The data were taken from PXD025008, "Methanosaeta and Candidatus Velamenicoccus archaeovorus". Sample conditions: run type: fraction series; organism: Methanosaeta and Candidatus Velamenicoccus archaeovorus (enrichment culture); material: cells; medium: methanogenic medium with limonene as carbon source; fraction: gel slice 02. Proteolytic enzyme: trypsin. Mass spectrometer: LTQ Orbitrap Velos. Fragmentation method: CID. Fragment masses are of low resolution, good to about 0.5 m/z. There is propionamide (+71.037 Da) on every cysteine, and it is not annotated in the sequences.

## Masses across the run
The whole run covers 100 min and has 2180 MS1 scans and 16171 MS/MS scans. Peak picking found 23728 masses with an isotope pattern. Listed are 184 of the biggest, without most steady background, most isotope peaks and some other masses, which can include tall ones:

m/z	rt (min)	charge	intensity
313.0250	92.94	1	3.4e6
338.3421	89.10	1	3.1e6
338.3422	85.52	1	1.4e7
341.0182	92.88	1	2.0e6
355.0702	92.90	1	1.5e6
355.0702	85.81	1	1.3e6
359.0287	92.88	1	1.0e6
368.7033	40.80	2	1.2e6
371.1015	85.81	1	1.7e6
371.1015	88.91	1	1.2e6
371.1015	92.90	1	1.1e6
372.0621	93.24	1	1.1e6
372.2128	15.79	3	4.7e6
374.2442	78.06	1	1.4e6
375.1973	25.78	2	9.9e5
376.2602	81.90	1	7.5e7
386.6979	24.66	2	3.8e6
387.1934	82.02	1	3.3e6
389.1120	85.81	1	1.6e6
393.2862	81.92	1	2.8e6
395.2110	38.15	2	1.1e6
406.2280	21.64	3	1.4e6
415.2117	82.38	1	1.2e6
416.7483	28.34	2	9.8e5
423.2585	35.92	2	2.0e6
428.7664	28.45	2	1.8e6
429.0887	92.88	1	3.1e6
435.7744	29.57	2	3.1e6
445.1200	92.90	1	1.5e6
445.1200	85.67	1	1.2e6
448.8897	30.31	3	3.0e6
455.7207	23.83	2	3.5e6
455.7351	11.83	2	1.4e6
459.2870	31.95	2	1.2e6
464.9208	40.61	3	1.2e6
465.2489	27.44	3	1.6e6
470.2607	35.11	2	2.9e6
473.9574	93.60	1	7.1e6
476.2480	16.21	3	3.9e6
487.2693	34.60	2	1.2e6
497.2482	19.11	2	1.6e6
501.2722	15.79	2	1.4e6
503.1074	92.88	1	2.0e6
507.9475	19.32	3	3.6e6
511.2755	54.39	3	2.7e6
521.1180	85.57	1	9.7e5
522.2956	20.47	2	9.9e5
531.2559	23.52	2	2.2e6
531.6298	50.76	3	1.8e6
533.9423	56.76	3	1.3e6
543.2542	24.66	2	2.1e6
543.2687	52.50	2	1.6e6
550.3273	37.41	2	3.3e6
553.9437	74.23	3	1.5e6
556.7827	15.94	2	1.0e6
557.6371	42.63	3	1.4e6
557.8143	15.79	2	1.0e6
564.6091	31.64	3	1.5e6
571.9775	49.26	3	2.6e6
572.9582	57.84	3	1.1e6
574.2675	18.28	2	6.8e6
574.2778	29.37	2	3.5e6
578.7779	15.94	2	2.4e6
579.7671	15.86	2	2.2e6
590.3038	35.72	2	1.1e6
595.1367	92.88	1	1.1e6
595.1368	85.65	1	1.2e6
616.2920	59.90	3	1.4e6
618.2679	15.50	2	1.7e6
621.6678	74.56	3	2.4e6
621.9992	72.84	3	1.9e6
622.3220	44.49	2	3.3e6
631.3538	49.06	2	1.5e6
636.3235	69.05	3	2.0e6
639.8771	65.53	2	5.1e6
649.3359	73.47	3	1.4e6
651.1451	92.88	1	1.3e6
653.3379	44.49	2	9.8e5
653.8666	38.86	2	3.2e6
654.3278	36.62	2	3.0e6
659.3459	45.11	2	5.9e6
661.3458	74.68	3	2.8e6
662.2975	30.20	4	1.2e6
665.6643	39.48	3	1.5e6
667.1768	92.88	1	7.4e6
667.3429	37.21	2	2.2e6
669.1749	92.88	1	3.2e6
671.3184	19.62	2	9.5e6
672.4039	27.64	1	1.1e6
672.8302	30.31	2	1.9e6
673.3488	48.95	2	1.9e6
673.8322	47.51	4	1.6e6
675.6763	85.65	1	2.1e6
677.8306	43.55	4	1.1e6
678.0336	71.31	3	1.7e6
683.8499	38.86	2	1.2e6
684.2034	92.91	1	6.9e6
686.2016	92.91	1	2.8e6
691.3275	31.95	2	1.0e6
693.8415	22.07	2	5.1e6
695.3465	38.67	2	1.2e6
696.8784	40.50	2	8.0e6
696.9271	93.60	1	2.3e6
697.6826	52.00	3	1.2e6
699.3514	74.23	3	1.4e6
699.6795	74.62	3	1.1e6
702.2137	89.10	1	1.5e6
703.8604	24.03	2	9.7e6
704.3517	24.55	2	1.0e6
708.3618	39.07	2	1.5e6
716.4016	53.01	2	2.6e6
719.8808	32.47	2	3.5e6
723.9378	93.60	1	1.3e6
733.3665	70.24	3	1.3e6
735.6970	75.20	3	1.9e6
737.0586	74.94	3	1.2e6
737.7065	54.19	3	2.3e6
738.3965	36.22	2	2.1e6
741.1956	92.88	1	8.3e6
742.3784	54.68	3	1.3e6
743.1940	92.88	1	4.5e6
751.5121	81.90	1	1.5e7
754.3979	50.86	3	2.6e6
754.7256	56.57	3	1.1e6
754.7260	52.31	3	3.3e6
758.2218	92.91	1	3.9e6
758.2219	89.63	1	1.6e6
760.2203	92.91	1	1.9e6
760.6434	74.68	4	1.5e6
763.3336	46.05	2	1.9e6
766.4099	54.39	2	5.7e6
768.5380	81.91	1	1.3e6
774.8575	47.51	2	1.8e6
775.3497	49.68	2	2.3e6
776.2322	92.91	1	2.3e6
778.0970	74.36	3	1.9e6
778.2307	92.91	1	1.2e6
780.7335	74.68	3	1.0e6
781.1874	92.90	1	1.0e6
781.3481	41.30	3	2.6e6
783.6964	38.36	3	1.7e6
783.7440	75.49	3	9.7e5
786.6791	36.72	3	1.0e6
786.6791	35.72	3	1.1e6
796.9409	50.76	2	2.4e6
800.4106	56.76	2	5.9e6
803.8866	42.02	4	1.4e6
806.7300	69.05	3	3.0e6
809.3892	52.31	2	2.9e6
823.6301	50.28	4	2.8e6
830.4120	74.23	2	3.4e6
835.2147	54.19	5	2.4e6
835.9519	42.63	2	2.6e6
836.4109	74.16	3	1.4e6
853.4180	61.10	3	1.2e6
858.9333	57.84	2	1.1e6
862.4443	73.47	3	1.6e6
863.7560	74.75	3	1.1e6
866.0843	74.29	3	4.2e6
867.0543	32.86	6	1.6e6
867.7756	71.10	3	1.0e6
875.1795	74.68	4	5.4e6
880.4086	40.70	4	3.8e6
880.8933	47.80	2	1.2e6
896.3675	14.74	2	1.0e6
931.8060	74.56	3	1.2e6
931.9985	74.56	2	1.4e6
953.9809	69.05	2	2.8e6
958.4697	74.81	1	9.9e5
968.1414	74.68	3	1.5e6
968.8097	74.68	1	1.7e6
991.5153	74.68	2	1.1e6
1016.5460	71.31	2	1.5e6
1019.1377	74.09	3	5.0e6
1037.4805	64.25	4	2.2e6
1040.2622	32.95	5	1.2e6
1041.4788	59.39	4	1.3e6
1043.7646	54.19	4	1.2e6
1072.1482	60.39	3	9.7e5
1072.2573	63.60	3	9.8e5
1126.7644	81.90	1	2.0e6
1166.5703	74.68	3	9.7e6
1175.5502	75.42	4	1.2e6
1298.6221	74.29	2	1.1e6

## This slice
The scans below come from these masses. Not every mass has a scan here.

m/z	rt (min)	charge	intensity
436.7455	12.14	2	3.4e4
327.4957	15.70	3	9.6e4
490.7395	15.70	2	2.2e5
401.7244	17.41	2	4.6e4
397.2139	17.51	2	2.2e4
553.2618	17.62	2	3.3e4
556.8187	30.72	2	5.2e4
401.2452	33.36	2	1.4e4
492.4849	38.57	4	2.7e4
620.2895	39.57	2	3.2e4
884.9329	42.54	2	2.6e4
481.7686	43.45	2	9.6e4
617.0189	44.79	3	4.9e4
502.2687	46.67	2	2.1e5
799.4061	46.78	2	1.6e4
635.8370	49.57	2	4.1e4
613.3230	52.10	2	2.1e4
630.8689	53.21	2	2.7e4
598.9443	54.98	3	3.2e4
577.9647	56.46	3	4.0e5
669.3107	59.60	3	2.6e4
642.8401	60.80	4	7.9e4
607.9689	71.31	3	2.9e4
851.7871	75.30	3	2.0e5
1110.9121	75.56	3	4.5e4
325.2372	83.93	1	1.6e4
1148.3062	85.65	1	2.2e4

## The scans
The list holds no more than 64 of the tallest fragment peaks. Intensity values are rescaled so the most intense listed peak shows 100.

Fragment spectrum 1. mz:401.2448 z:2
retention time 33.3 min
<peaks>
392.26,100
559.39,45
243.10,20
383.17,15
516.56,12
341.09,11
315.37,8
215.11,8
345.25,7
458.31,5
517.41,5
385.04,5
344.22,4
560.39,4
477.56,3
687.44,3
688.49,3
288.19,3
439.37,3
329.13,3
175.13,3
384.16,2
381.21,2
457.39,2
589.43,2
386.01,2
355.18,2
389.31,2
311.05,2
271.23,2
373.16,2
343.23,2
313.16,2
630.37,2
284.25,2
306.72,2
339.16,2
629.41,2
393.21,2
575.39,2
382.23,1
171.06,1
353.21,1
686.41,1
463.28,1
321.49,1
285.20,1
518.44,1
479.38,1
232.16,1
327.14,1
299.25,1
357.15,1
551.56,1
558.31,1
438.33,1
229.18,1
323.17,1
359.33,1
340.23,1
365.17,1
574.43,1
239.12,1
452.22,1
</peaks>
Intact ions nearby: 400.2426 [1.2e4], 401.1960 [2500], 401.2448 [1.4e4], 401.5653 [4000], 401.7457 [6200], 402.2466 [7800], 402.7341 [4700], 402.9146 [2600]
Rank 1: LETLGLR (0.99)
Explained peaks:
175.13 y1
215.11 a2
243.10 b2
288.19 y2
344.22 b3
345.25 y3
392.26 prec-H2O 2+
439.37 b4-H2O
457.39 b4
458.31 y4
559.39 y5
560.39 y5 isotope

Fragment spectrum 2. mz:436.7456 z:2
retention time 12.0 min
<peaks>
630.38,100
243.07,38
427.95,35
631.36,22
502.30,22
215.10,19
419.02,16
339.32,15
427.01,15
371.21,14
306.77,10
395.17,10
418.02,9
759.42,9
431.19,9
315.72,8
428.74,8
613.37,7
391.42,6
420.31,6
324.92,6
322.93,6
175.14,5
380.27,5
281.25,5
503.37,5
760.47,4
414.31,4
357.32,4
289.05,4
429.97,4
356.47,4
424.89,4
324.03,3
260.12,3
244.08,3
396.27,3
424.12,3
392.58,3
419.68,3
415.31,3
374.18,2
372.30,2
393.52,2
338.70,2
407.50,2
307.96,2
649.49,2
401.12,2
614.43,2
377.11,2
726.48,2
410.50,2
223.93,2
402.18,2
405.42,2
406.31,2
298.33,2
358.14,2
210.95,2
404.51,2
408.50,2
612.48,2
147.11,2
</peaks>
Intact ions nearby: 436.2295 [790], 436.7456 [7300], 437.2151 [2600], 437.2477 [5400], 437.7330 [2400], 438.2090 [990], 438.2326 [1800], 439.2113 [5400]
Rank 1: IEQAGNIK (0.99)
Explained peaks:
147.11 y1
215.10 a2
243.07 b2
260.12 y2
315.72 y6 2+
357.32 y3-NH3
371.21 b3
372.30 b3 isotope
374.18 y3
427.95 prec-H2O 2+
431.19 y4
502.30 y5
503.37 y5 isotope
630.38 y6
631.36 y6 isotope
759.42 y7
760.47 y7 isotope

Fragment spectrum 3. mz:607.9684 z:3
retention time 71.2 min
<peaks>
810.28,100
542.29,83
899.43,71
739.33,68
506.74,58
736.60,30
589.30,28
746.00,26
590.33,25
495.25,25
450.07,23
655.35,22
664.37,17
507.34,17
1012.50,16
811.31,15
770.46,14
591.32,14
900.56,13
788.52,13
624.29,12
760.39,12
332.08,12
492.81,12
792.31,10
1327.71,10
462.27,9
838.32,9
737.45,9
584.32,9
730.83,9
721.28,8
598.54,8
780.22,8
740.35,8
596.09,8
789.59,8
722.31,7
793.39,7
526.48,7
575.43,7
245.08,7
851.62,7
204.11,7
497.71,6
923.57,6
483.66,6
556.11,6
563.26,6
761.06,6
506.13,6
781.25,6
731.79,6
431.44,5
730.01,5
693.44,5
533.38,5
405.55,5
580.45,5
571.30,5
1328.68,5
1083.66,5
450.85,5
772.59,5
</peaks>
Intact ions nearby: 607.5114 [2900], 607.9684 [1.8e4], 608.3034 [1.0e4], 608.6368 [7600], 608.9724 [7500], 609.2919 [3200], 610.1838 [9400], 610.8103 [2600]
Rank 1: KLERNEELADCFQR (0.65) or KLERNEEALDCFQR (0.10)
Explained peaks (top candidate):
450.07 b7 2+ or y3
462.27 y7 2+
497.71 b8-H2O 2+
506.74 b8 2+
533.38 b9-H2O 2+
542.29 b9 2+
624.29 y4
721.28 y5-H2O
739.33 y5
740.35 y5 isotope
760.39 b12 2+
770.46 b6
792.31 y6-H2O
810.28 y6
811.31 y6 isotope
899.43 b7
900.56 b7 isotope
1012.50 b8
1083.66 b9

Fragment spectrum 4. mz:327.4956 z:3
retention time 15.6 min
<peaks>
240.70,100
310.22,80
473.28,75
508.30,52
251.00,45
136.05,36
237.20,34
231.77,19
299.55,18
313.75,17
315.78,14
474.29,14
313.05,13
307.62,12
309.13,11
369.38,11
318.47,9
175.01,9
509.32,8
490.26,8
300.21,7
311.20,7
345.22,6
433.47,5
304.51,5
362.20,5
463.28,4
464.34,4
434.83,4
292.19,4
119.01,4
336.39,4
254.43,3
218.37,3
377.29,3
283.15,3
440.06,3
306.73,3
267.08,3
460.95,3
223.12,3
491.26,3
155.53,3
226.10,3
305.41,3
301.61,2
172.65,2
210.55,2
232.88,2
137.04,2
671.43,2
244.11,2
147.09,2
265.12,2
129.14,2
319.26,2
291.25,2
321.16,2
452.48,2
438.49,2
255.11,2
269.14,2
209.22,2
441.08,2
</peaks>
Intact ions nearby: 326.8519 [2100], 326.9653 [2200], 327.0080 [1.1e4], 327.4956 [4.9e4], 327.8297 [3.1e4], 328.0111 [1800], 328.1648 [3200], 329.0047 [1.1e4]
Rank 1: DKTYYYK (0.99)
Explained peaks:
136.05 immonium Y
147.09 y1
237.20 y3 2+
244.11 b2
310.22 y2
318.47 y4 2+
345.22 b3
369.38 y5 2+
433.47 y6 2+
473.28 y3
474.29 y3 isotope
490.26 b4-H2O
491.26 b4-H2O isotope
508.30 b4
509.32 b4 isotope
671.43 b5

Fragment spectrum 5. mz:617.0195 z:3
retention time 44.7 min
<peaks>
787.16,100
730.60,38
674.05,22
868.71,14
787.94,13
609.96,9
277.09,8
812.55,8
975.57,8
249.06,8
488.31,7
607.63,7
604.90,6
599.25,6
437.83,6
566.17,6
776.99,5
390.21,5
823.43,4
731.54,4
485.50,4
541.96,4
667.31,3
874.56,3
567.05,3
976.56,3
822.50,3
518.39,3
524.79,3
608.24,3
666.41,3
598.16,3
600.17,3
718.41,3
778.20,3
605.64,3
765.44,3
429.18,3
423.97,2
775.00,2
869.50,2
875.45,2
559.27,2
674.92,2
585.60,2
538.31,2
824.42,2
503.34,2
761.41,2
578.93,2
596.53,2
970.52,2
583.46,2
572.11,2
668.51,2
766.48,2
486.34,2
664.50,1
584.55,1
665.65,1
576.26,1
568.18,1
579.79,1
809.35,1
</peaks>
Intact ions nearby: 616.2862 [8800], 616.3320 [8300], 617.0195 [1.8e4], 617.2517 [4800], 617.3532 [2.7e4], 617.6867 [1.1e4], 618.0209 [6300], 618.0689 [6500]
Rank 1: IYILQSRPITTISSEK (0.99)
Explained peaks:
249.06 a2
277.09 b2
390.21 b3
488.31 y9 2+
609.96 y11 2+
674.05 y12 2+
718.41 b6
730.60 y13 2+
765.44 y7
766.48 y7 isotope
787.16 y14 2+
868.71 y15 2+
874.56 b7
875.45 b7 isotope
975.57 y9
976.56 y9 isotope

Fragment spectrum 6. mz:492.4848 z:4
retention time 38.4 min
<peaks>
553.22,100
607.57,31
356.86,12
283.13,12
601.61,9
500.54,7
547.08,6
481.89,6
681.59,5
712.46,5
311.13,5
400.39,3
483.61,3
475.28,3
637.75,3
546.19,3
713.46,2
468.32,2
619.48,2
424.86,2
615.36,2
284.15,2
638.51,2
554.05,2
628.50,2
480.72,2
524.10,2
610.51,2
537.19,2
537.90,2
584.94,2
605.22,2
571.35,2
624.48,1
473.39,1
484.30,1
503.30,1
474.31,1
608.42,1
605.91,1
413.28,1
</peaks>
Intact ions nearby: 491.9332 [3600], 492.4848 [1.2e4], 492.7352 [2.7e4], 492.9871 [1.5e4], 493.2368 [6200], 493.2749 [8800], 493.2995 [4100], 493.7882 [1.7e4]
Rank 1: FYSAHGGGVEYSPFGHVR (0.99)
Explained peaks:
283.13 a2
311.13 b2
356.86 y6 2+
468.32 y4
553.22 y16 3+
601.61 y17-H2O 3+
607.57 y17 3+
615.36 y5
681.59 y13 2+
712.46 y6
713.46 y6 isotope

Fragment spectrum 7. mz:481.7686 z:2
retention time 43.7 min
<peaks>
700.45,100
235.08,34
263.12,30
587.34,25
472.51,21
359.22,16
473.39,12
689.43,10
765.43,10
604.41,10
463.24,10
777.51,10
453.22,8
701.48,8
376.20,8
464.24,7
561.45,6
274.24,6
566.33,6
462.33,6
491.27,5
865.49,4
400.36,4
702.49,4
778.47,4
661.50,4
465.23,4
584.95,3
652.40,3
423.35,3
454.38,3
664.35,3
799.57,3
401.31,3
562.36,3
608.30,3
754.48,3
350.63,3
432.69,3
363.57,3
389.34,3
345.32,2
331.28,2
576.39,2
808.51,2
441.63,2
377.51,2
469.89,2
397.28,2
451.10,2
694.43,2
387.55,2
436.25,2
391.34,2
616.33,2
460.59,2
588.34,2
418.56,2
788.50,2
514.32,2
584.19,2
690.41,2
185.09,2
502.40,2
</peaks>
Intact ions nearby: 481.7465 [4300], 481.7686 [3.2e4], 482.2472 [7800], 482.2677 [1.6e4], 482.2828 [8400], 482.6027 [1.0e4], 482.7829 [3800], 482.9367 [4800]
Rank 1: YVLDLPSR (0.99)
Explained peaks:
235.08 a2
263.12 b2
359.22 y3
376.20 b3
463.24 a4
491.27 b4
576.39 a5
587.34 y5
588.34 y5 isotope
604.41 b5
700.45 y6
788.50 b7
799.57 y7

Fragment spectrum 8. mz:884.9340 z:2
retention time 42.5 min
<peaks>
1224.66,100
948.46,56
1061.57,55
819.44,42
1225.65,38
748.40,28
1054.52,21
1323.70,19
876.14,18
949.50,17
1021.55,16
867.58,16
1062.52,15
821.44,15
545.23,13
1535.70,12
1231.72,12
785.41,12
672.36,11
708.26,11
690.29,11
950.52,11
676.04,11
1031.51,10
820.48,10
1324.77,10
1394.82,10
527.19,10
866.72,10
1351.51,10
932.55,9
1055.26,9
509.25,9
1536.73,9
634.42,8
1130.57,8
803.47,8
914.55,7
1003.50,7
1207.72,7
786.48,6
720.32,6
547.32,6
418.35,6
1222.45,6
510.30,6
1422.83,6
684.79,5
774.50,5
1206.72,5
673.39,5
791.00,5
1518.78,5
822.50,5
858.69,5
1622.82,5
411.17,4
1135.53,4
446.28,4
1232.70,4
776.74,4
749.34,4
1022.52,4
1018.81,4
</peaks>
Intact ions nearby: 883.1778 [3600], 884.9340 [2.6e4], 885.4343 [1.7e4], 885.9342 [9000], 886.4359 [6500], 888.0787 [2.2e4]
Rank 1: STGEAVYLEANSEALSK (0.99)
Explained peaks:
418.35 y4
446.28 b5
527.19 b6-H2O
545.23 b6
547.32 y5
634.42 y6
690.29 b7-H2O
708.26 b7
748.40 y7
749.34 y7 isotope
791.00 y15 2+
803.47 b8-H2O
819.44 y8
820.48 y8 isotope
821.44 b8
822.50 b8 isotope
876.14 prec-H2O 2+
932.55 b9-H2O
948.46 y9
949.50 y9 isotope
1003.50 b10-H2O
1021.55 b10
1022.52 b10 isotope
1061.57 y10
1062.52 y10 isotope
1135.53 b11
1206.72 y11-H2O
1207.72 y11-NH3
1222.45 b12
1224.66 y11
1225.65 y11 isotope
1323.70 y12
1324.77 y12 isotope
1351.51 b13
1394.82 y13
1422.83 b14
1518.78 b15-NH3
1535.70 b15
1536.73 b15 isotope
1622.82 b16

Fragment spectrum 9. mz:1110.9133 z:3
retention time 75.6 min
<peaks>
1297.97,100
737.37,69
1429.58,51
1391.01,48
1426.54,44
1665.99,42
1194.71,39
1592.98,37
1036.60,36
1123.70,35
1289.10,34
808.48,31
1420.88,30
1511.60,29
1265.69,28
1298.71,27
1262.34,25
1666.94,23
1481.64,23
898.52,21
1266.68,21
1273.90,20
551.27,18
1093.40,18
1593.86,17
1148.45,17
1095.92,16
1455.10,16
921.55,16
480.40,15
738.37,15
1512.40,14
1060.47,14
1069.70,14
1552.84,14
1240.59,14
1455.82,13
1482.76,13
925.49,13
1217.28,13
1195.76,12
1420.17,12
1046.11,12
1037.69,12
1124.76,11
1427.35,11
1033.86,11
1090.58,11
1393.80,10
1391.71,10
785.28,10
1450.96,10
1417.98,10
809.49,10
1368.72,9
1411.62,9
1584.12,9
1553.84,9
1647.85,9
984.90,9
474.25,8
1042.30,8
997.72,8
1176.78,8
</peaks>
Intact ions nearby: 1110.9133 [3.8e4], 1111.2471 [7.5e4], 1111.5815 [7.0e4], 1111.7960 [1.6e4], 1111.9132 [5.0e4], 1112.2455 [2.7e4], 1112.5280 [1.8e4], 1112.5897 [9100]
Rank 1: GSDLTPTLIDQVQIAIGGTGGAAASDIAWAGLYK (0.99)
Explained peaks:
474.25 b5
480.40 y4
551.27 y5
737.37 y6
738.37 y6 isotope
785.28 b8
808.48 y7
809.49 y7 isotope
898.52 b9
921.55 y8
925.49 y20 2+
1033.86 b22 2+
1036.60 y9
1037.69 y9 isotope
1046.11 y22 2+
1095.92 y23 2+ or b24-H2O 2+
1123.70 y10
1124.76 y10 isotope
1148.45 b25 2+
1194.71 y11
1195.76 y11 isotope
1217.28 y25 2+
1240.59 b12
1262.34 b27 2+
1265.69 y12
1266.68 y12 isotope
1273.90 y26 2+
1289.10 b28-H2O 2+
1297.97 b28 2+
1368.72 b13
1391.01 b29 2+
1393.80 y14
1426.54 b30 2+
1429.58 y29 2+
1450.96 y15
1455.10 b31 2+
1481.64 b14
1482.76 b14 isotope
1511.60 b32 2+
1552.84 b15
1553.84 b15 isotope
1592.98 b33 2+
1647.85 b16-H2O or y18-H2O
1665.99 b16 or y18

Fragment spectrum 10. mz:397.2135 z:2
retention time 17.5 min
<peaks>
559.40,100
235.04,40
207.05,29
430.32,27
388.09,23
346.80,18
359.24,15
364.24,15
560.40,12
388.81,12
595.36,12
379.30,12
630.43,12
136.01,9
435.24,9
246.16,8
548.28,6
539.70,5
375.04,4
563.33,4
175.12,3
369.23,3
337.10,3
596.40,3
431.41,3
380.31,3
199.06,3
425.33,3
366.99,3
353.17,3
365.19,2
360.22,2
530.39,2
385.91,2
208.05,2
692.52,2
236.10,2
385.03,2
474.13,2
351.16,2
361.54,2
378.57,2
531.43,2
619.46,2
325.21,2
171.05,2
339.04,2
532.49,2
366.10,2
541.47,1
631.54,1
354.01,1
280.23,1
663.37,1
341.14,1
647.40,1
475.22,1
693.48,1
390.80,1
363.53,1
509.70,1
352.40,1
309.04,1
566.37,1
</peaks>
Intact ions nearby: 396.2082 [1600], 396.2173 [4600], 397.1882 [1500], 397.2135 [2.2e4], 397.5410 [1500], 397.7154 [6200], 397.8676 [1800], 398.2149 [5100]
Rank 1: YAEAIAR (0.99)
Explained peaks:
175.12 y1
207.05 a2
235.04 b2
246.16 y2
359.24 y3
360.22 y3 isotope
364.24 b3
365.19 b3 isotope
388.09 prec-H2O 2+
430.32 y4
431.41 y4 isotope
435.24 b4
530.39 b5-H2O
548.28 b5
559.40 y5
560.40 y5 isotope
630.43 y6
631.54 y6 isotope

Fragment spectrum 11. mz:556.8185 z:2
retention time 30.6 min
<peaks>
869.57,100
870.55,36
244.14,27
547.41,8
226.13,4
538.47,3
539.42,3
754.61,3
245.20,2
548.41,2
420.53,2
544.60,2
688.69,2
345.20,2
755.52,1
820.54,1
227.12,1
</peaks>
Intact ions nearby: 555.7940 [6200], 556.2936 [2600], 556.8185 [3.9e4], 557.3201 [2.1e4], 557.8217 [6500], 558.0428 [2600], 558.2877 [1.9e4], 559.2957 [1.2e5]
Rank 1: REELLIDPK (0.55)
Explained peaks:
226.13 y2-H2O
244.14 y2
547.41 prec-H2O 2+
754.61 b6
755.52 b6 isotope
869.57 b7
870.55 b7 isotope

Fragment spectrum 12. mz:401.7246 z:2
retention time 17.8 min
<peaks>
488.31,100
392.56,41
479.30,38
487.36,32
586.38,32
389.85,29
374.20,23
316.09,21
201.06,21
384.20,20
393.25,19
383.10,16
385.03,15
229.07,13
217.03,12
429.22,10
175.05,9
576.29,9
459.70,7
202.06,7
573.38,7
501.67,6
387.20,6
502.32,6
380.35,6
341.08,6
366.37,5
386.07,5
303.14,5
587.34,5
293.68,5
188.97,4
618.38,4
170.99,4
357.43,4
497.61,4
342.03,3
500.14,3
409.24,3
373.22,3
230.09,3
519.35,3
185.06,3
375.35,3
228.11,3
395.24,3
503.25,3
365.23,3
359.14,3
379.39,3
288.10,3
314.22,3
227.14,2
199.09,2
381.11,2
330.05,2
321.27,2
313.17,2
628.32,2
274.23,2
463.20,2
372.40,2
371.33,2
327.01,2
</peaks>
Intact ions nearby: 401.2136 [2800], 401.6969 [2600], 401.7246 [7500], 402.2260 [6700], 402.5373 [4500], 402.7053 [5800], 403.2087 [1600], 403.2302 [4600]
Rank 1: TDVLAQR (0.98)
Explained peaks:
175.05 y1
199.09 b2-H2O
217.03 b2
288.10 a3
303.14 y2
316.09 b3
374.20 y3
375.35 y3 isotope
392.56 prec-H2O 2+
429.22 b4
487.36 y4
586.38 y5
587.34 y5 isotope
628.32 b6

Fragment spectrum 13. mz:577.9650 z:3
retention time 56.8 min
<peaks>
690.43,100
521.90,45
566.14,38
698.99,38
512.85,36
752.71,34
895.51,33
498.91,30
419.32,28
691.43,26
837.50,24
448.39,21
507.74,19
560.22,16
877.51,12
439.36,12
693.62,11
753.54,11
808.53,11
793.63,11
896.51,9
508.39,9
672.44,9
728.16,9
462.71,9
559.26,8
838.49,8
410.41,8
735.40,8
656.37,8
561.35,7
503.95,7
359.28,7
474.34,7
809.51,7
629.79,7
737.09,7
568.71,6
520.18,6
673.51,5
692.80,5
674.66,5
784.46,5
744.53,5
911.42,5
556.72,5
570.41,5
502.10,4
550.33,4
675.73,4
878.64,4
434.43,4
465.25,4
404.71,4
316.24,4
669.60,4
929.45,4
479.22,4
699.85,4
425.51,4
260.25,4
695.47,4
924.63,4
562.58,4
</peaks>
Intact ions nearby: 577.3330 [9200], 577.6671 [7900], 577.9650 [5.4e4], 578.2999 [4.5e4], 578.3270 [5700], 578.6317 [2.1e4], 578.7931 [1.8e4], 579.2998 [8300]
Rank 1: not identified

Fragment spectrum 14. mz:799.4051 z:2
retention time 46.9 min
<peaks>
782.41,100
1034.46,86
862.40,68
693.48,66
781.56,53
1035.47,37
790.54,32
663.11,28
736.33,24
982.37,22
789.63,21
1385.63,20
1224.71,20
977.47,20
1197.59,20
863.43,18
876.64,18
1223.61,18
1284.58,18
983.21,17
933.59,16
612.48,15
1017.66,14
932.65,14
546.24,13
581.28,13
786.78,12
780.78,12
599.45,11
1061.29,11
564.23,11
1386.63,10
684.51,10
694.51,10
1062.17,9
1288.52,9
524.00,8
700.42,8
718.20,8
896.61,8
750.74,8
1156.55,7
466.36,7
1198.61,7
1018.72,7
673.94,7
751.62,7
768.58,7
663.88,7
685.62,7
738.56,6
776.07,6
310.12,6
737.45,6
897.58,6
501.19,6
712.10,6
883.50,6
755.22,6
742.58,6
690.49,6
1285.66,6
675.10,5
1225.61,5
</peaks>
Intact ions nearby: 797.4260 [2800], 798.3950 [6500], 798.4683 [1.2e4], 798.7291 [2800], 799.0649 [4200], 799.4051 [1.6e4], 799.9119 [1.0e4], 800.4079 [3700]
Rank 1: LVTSYGDPALDGVYK (0.99)
Explained peaks:
310.12 y2
466.36 y4
546.24 b5-H2O
564.23 b5
581.28 y5
599.45 y11 2+
684.51 y13-H2O 2+
693.48 y13 2+
718.20 b7-H2O
736.33 b7
737.45 b7 isotope
790.54 prec-H2O 2+
862.40 y8
863.43 y8 isotope
977.47 y9
1034.46 y10
1035.47 y10 isotope
1197.59 y11
1198.61 y11 isotope
1284.58 y12
1285.66 y12 isotope
1288.52 b13
1385.63 y13
1386.63 y13 isotope

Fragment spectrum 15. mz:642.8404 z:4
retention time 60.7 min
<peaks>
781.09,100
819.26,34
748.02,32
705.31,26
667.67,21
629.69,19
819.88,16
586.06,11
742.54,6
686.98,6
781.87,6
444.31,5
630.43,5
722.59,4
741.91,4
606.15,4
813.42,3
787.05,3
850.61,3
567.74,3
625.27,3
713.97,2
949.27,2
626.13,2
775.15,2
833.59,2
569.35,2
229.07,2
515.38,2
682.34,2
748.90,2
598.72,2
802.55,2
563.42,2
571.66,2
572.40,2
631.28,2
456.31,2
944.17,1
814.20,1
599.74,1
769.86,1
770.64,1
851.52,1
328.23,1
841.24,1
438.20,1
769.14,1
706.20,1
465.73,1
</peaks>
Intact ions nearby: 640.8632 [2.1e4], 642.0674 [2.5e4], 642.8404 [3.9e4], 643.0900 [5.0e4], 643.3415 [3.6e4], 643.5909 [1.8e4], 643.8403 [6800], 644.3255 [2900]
Rank 1: LDVQLIADKEADDLVKGGEDVPTK (0.99)
Explained peaks:
444.31 y4
567.74 y16 3+
606.15 y17 3+
629.69 y12 2+ or y18 3+
667.67 y19 3+
686.98 y13 2+
722.59 y14 2+
748.02 y21 3+
781.09 y22 3+
787.05 y15 2+
819.26 y23 3+
819.88 b15 2+
850.61 b8-H2O
851.52 b8-H2O isotope

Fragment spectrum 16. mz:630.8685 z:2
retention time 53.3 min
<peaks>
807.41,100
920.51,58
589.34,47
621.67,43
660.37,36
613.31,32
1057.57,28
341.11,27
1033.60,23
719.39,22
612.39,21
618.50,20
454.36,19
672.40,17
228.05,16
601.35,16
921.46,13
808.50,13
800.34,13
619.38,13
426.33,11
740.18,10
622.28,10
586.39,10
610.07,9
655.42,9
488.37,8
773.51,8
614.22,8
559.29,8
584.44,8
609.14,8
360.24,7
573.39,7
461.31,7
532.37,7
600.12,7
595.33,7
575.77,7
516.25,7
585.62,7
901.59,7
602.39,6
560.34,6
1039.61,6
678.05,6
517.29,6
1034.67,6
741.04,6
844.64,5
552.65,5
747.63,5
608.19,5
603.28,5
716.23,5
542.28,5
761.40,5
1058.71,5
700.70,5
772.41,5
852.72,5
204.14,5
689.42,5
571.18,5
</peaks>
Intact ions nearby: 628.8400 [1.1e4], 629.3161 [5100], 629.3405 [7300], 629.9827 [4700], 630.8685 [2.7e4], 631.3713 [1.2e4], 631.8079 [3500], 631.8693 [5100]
Rank 1: LNIIFAGATGVGK (0.99)
Explained peaks:
204.14 y2
228.05 b2
341.11 b3
360.24 y4
426.33 a4
454.36 b4
461.31 y5
532.37 y6
573.39 a5
584.44 b5-NH3
589.34 y7
601.35 b5
602.39 b5 isotope
621.67 prec-H2O 2+
655.42 b6-NH3
660.37 y8
672.40 b6
772.41 a8
800.34 b8
807.41 y9
808.50 y9 isotope
901.59 b9
920.51 y10
921.46 y10 isotope
1033.60 y11
1034.67 y11 isotope
1039.61 b11-H2O
1057.57 b11
1058.71 b11 isotope

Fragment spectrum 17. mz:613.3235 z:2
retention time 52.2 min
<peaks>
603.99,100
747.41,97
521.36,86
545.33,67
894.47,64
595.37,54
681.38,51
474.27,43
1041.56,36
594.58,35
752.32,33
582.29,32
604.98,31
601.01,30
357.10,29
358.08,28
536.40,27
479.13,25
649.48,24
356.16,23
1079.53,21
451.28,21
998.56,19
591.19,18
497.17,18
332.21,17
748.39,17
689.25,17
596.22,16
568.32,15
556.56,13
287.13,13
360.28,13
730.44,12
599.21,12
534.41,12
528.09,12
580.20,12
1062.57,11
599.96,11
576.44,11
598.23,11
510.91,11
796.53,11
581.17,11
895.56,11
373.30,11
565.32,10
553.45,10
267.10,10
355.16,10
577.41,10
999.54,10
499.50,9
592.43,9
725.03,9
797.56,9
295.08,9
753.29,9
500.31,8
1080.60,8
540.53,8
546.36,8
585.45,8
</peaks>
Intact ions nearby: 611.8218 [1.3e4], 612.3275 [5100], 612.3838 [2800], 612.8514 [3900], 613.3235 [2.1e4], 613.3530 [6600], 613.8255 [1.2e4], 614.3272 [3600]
Rank 1: LAFFMAANNVK (0.99)
Explained peaks:
332.21 b3
360.28 y3
451.28 a4
474.27 y4
521.36 y9 2+
545.33 y5
546.36 y5 isotope
603.99 prec-H2O 2+
681.38 b6
747.41 y7
748.39 y7 isotope
752.32 b7
753.29 b7 isotope
894.47 y8
895.56 y8 isotope
1041.56 y9
1062.57 b10-NH3
1079.53 b10
1080.60 b10 isotope

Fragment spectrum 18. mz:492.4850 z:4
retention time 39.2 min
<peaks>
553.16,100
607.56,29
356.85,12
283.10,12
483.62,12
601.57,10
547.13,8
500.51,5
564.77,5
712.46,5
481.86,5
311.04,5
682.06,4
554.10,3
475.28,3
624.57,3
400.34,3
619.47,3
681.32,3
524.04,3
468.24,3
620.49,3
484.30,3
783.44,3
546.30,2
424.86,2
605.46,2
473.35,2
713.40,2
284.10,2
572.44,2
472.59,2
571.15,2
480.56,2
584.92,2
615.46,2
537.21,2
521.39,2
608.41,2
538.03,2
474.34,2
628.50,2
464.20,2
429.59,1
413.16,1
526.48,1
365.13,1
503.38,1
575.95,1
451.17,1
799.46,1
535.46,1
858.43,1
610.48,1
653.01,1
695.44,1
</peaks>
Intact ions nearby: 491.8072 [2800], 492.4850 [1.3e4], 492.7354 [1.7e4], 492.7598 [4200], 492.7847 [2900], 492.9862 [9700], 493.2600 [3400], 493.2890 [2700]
Same precursor as scan 6. Shared peaks include that scan's b2, y4, y6, y6 2+, y13 2+, y16 3+ and y17 3+.
Rank 1: FYSAHGGGVEYSPFGHVR (0.99)
Explained peaks:
283.10 a2
311.04 b2
356.85 y6 2+
468.24 y4
546.30 y9 2+
553.16 y16 3+
607.56 y17 3+
624.57 y11 2+
681.32 y13 2+
712.46 y6
713.40 y6 isotope

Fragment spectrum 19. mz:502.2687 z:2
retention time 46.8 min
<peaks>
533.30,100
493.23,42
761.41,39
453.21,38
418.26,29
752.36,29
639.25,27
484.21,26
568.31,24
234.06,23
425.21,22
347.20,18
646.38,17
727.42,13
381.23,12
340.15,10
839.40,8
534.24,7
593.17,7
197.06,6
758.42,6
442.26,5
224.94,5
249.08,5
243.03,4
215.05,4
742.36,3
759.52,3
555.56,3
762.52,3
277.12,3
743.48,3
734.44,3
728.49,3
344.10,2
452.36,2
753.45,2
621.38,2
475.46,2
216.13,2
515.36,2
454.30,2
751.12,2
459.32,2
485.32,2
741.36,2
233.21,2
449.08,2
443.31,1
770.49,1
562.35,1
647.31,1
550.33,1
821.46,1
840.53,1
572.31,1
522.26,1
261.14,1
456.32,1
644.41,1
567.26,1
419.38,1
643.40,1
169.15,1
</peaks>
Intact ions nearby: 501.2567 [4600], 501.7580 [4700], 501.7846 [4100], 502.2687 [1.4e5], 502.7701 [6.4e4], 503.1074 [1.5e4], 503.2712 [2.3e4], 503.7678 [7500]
Rank 1: EIDLDALSK (0.99)
Explained peaks:
215.05 a2
234.06 y2
243.03 b2
340.15 b3-H2O
347.20 y3
381.23 y7 2+
418.26 y4
419.38 y4 isotope
453.21 b4-H2O
454.30 b4-H2O isotope
493.23 prec-H2O 2+
515.36 y5-H2O
533.30 y5
534.24 y5 isotope
568.31 b5-H2O
639.25 b6-H2O
646.38 y6
647.31 y6 isotope
742.36 a7
752.36 b7-H2O
753.45 b7-H2O isotope
761.41 y7
762.52 y7 isotope
839.40 b8-H2O
840.53 b8-H2O isotope

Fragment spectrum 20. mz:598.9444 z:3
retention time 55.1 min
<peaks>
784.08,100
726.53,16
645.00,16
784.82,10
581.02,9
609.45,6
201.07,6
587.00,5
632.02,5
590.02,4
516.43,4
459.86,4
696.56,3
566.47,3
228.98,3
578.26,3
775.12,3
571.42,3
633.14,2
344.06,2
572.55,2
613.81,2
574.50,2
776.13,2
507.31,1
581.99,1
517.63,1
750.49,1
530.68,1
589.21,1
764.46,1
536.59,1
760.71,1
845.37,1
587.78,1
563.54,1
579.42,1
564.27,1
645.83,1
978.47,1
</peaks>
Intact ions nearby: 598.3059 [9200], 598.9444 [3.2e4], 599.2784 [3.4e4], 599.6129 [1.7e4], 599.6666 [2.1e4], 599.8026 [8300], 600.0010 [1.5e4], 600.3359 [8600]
Rank 1: DIDYAWITNHYNNR (0.99)
Explained peaks:
201.07 a2
228.98 b2
344.06 b3
459.86 y7 2+
516.43 y8 2+
566.47 y4
578.26 b5
579.42 b5 isotope
609.45 y9 2+
645.00 y10 2+
726.53 y11 2+
784.08 y12 2+

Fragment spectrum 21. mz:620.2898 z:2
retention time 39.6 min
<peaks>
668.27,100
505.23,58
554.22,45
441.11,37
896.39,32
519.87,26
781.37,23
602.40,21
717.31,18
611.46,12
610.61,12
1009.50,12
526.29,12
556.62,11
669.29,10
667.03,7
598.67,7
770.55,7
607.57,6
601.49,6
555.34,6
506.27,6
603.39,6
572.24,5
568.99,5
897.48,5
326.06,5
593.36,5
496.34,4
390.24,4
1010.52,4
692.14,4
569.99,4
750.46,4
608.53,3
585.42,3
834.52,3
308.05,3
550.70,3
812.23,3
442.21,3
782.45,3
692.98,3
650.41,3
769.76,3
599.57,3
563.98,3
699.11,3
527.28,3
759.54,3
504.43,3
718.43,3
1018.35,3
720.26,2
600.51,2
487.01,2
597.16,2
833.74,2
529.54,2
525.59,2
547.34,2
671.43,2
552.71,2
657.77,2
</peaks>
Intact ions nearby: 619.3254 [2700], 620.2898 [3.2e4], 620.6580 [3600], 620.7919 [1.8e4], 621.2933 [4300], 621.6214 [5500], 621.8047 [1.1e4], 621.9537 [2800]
Rank 1: ETIDLYDDAGK (0.99)
Explained peaks:
390.24 y4
441.11 b4-H2O
505.23 y5
506.27 y5 isotope
554.22 b5-H2O
555.34 b5-H2O isotope
572.24 b5
611.46 prec-H2O 2+
668.27 y6
669.29 y6 isotope
717.31 b6-H2O
718.43 b6-H2O isotope
781.37 y7
782.45 y7 isotope
896.39 y8
897.48 y8 isotope
1009.50 y9
1010.52 y9 isotope
1018.35 b9-H2O

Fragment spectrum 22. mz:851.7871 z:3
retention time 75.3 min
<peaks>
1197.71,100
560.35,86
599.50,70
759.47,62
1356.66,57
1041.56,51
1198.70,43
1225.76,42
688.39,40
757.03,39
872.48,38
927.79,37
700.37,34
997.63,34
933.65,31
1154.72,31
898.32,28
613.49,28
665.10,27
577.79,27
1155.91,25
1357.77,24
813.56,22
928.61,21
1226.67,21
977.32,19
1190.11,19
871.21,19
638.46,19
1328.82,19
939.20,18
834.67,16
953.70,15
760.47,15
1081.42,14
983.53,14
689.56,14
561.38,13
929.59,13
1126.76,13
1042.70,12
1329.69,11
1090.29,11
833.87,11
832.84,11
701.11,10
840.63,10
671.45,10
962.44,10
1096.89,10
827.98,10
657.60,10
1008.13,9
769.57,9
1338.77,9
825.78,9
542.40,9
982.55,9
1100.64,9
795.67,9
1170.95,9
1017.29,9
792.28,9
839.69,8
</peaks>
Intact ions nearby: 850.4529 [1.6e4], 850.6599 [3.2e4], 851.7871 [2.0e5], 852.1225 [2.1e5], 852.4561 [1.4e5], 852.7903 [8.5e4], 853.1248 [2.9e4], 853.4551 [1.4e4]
Rank 1: IESEAAVLDIIAMPDILAQPTSQK (0.99)
Explained peaks:
560.35 y5
561.38 y5 isotope
599.50 y11 2+
613.49 b12 2+
665.10 y12 2+
688.39 y6
689.56 y6 isotope
700.37 b7
757.03 y14 2+
759.47 y7
760.47 y7 isotope
813.56 b8 or y15 2+
871.21 y16 2+
872.48 y8
898.32 b17 2+
927.79 y17 2+
933.65 b18 2+
977.32 y18 2+
997.63 b19 2+
1041.56 b10
1042.70 b10 isotope
1096.89 b21 2+
1100.64 y10
1154.72 b11
1155.91 b11 isotope
1197.71 y11
1198.70 y11 isotope
1225.76 b12
1226.67 b12 isotope
1328.82 y12
1329.69 y12 isotope
1338.77 b13-H2O
1356.66 b13
1357.77 b13 isotope

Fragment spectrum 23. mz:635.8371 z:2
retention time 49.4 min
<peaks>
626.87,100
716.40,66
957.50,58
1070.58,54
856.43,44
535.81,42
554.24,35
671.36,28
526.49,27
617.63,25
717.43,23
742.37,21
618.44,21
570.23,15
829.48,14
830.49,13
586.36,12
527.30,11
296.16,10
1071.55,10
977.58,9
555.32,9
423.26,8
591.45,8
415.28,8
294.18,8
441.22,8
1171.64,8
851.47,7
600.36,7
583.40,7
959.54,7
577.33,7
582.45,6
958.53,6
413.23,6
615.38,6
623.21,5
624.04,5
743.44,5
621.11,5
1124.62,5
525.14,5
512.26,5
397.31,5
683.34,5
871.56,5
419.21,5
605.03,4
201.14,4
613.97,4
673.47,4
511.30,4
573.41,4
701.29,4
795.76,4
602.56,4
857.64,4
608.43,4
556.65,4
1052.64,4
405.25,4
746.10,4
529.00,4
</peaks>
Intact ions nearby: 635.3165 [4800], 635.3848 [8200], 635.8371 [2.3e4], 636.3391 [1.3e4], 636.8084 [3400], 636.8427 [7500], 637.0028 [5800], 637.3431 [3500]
Rank 1: VTLTNATFEFK (0.99)
Explained peaks:
201.14 b2
294.18 y2
296.16 b3-H2O
397.31 b4-H2O
405.25 y3-H2O
415.28 b4
423.26 y3
511.30 b5-H2O
512.26 b5-NH3
535.81 y9 2+
570.23 y4
582.45 b6-H2O
583.40 b6-NH3
586.36 y10 2+
600.36 b6
626.87 prec-H2O 2+
671.36 y5
673.47 a7
683.34 b7-H2O
701.29 b7
742.37 y6
743.44 y6 isotope
856.43 y7
957.50 y8
958.53 y8 isotope
959.54 b9-H2O
977.58 b9
1052.64 y9-H2O
1070.58 y9
1071.55 y9 isotope
1124.62 b10
1171.64 y10

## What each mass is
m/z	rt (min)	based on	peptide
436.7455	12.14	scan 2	IEQAGNIK
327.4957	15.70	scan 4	DKTYYYK
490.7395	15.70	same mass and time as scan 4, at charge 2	DKTYYYK
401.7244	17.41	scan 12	TDVLAQR
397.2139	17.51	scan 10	YAEAIAR
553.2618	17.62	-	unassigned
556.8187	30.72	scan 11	REELLIDPK (uncertain)
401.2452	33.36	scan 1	LETLGLR
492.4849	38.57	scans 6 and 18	FYSAHGGGVEYSPFGHVR
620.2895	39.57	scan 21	ETIDLYDDAGK
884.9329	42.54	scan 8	STGEAVYLEANSEALSK
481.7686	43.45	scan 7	YVLDLPSR
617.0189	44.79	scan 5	IYILQSRPITTISSEK
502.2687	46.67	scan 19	EIDLDALSK
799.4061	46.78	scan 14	LVTSYGDPALDGVYK
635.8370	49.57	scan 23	VTLTNATFEFK
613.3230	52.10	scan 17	LAFFMAANNVK
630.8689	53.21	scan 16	LNIIFAGATGVGK
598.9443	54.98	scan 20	DIDYAWITNHYNNR
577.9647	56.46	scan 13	unassigned
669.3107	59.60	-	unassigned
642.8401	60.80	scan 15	LDVQLIADKEADDLVKGGEDVPTK
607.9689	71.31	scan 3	KLERNEELADCFQR (uncertain)
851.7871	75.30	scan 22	IESEAAVLDIIAMPDILAQPTSQK
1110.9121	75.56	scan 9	GSDLTPTLIDQVQIAIGGTGGAAASDIAWAGLYK
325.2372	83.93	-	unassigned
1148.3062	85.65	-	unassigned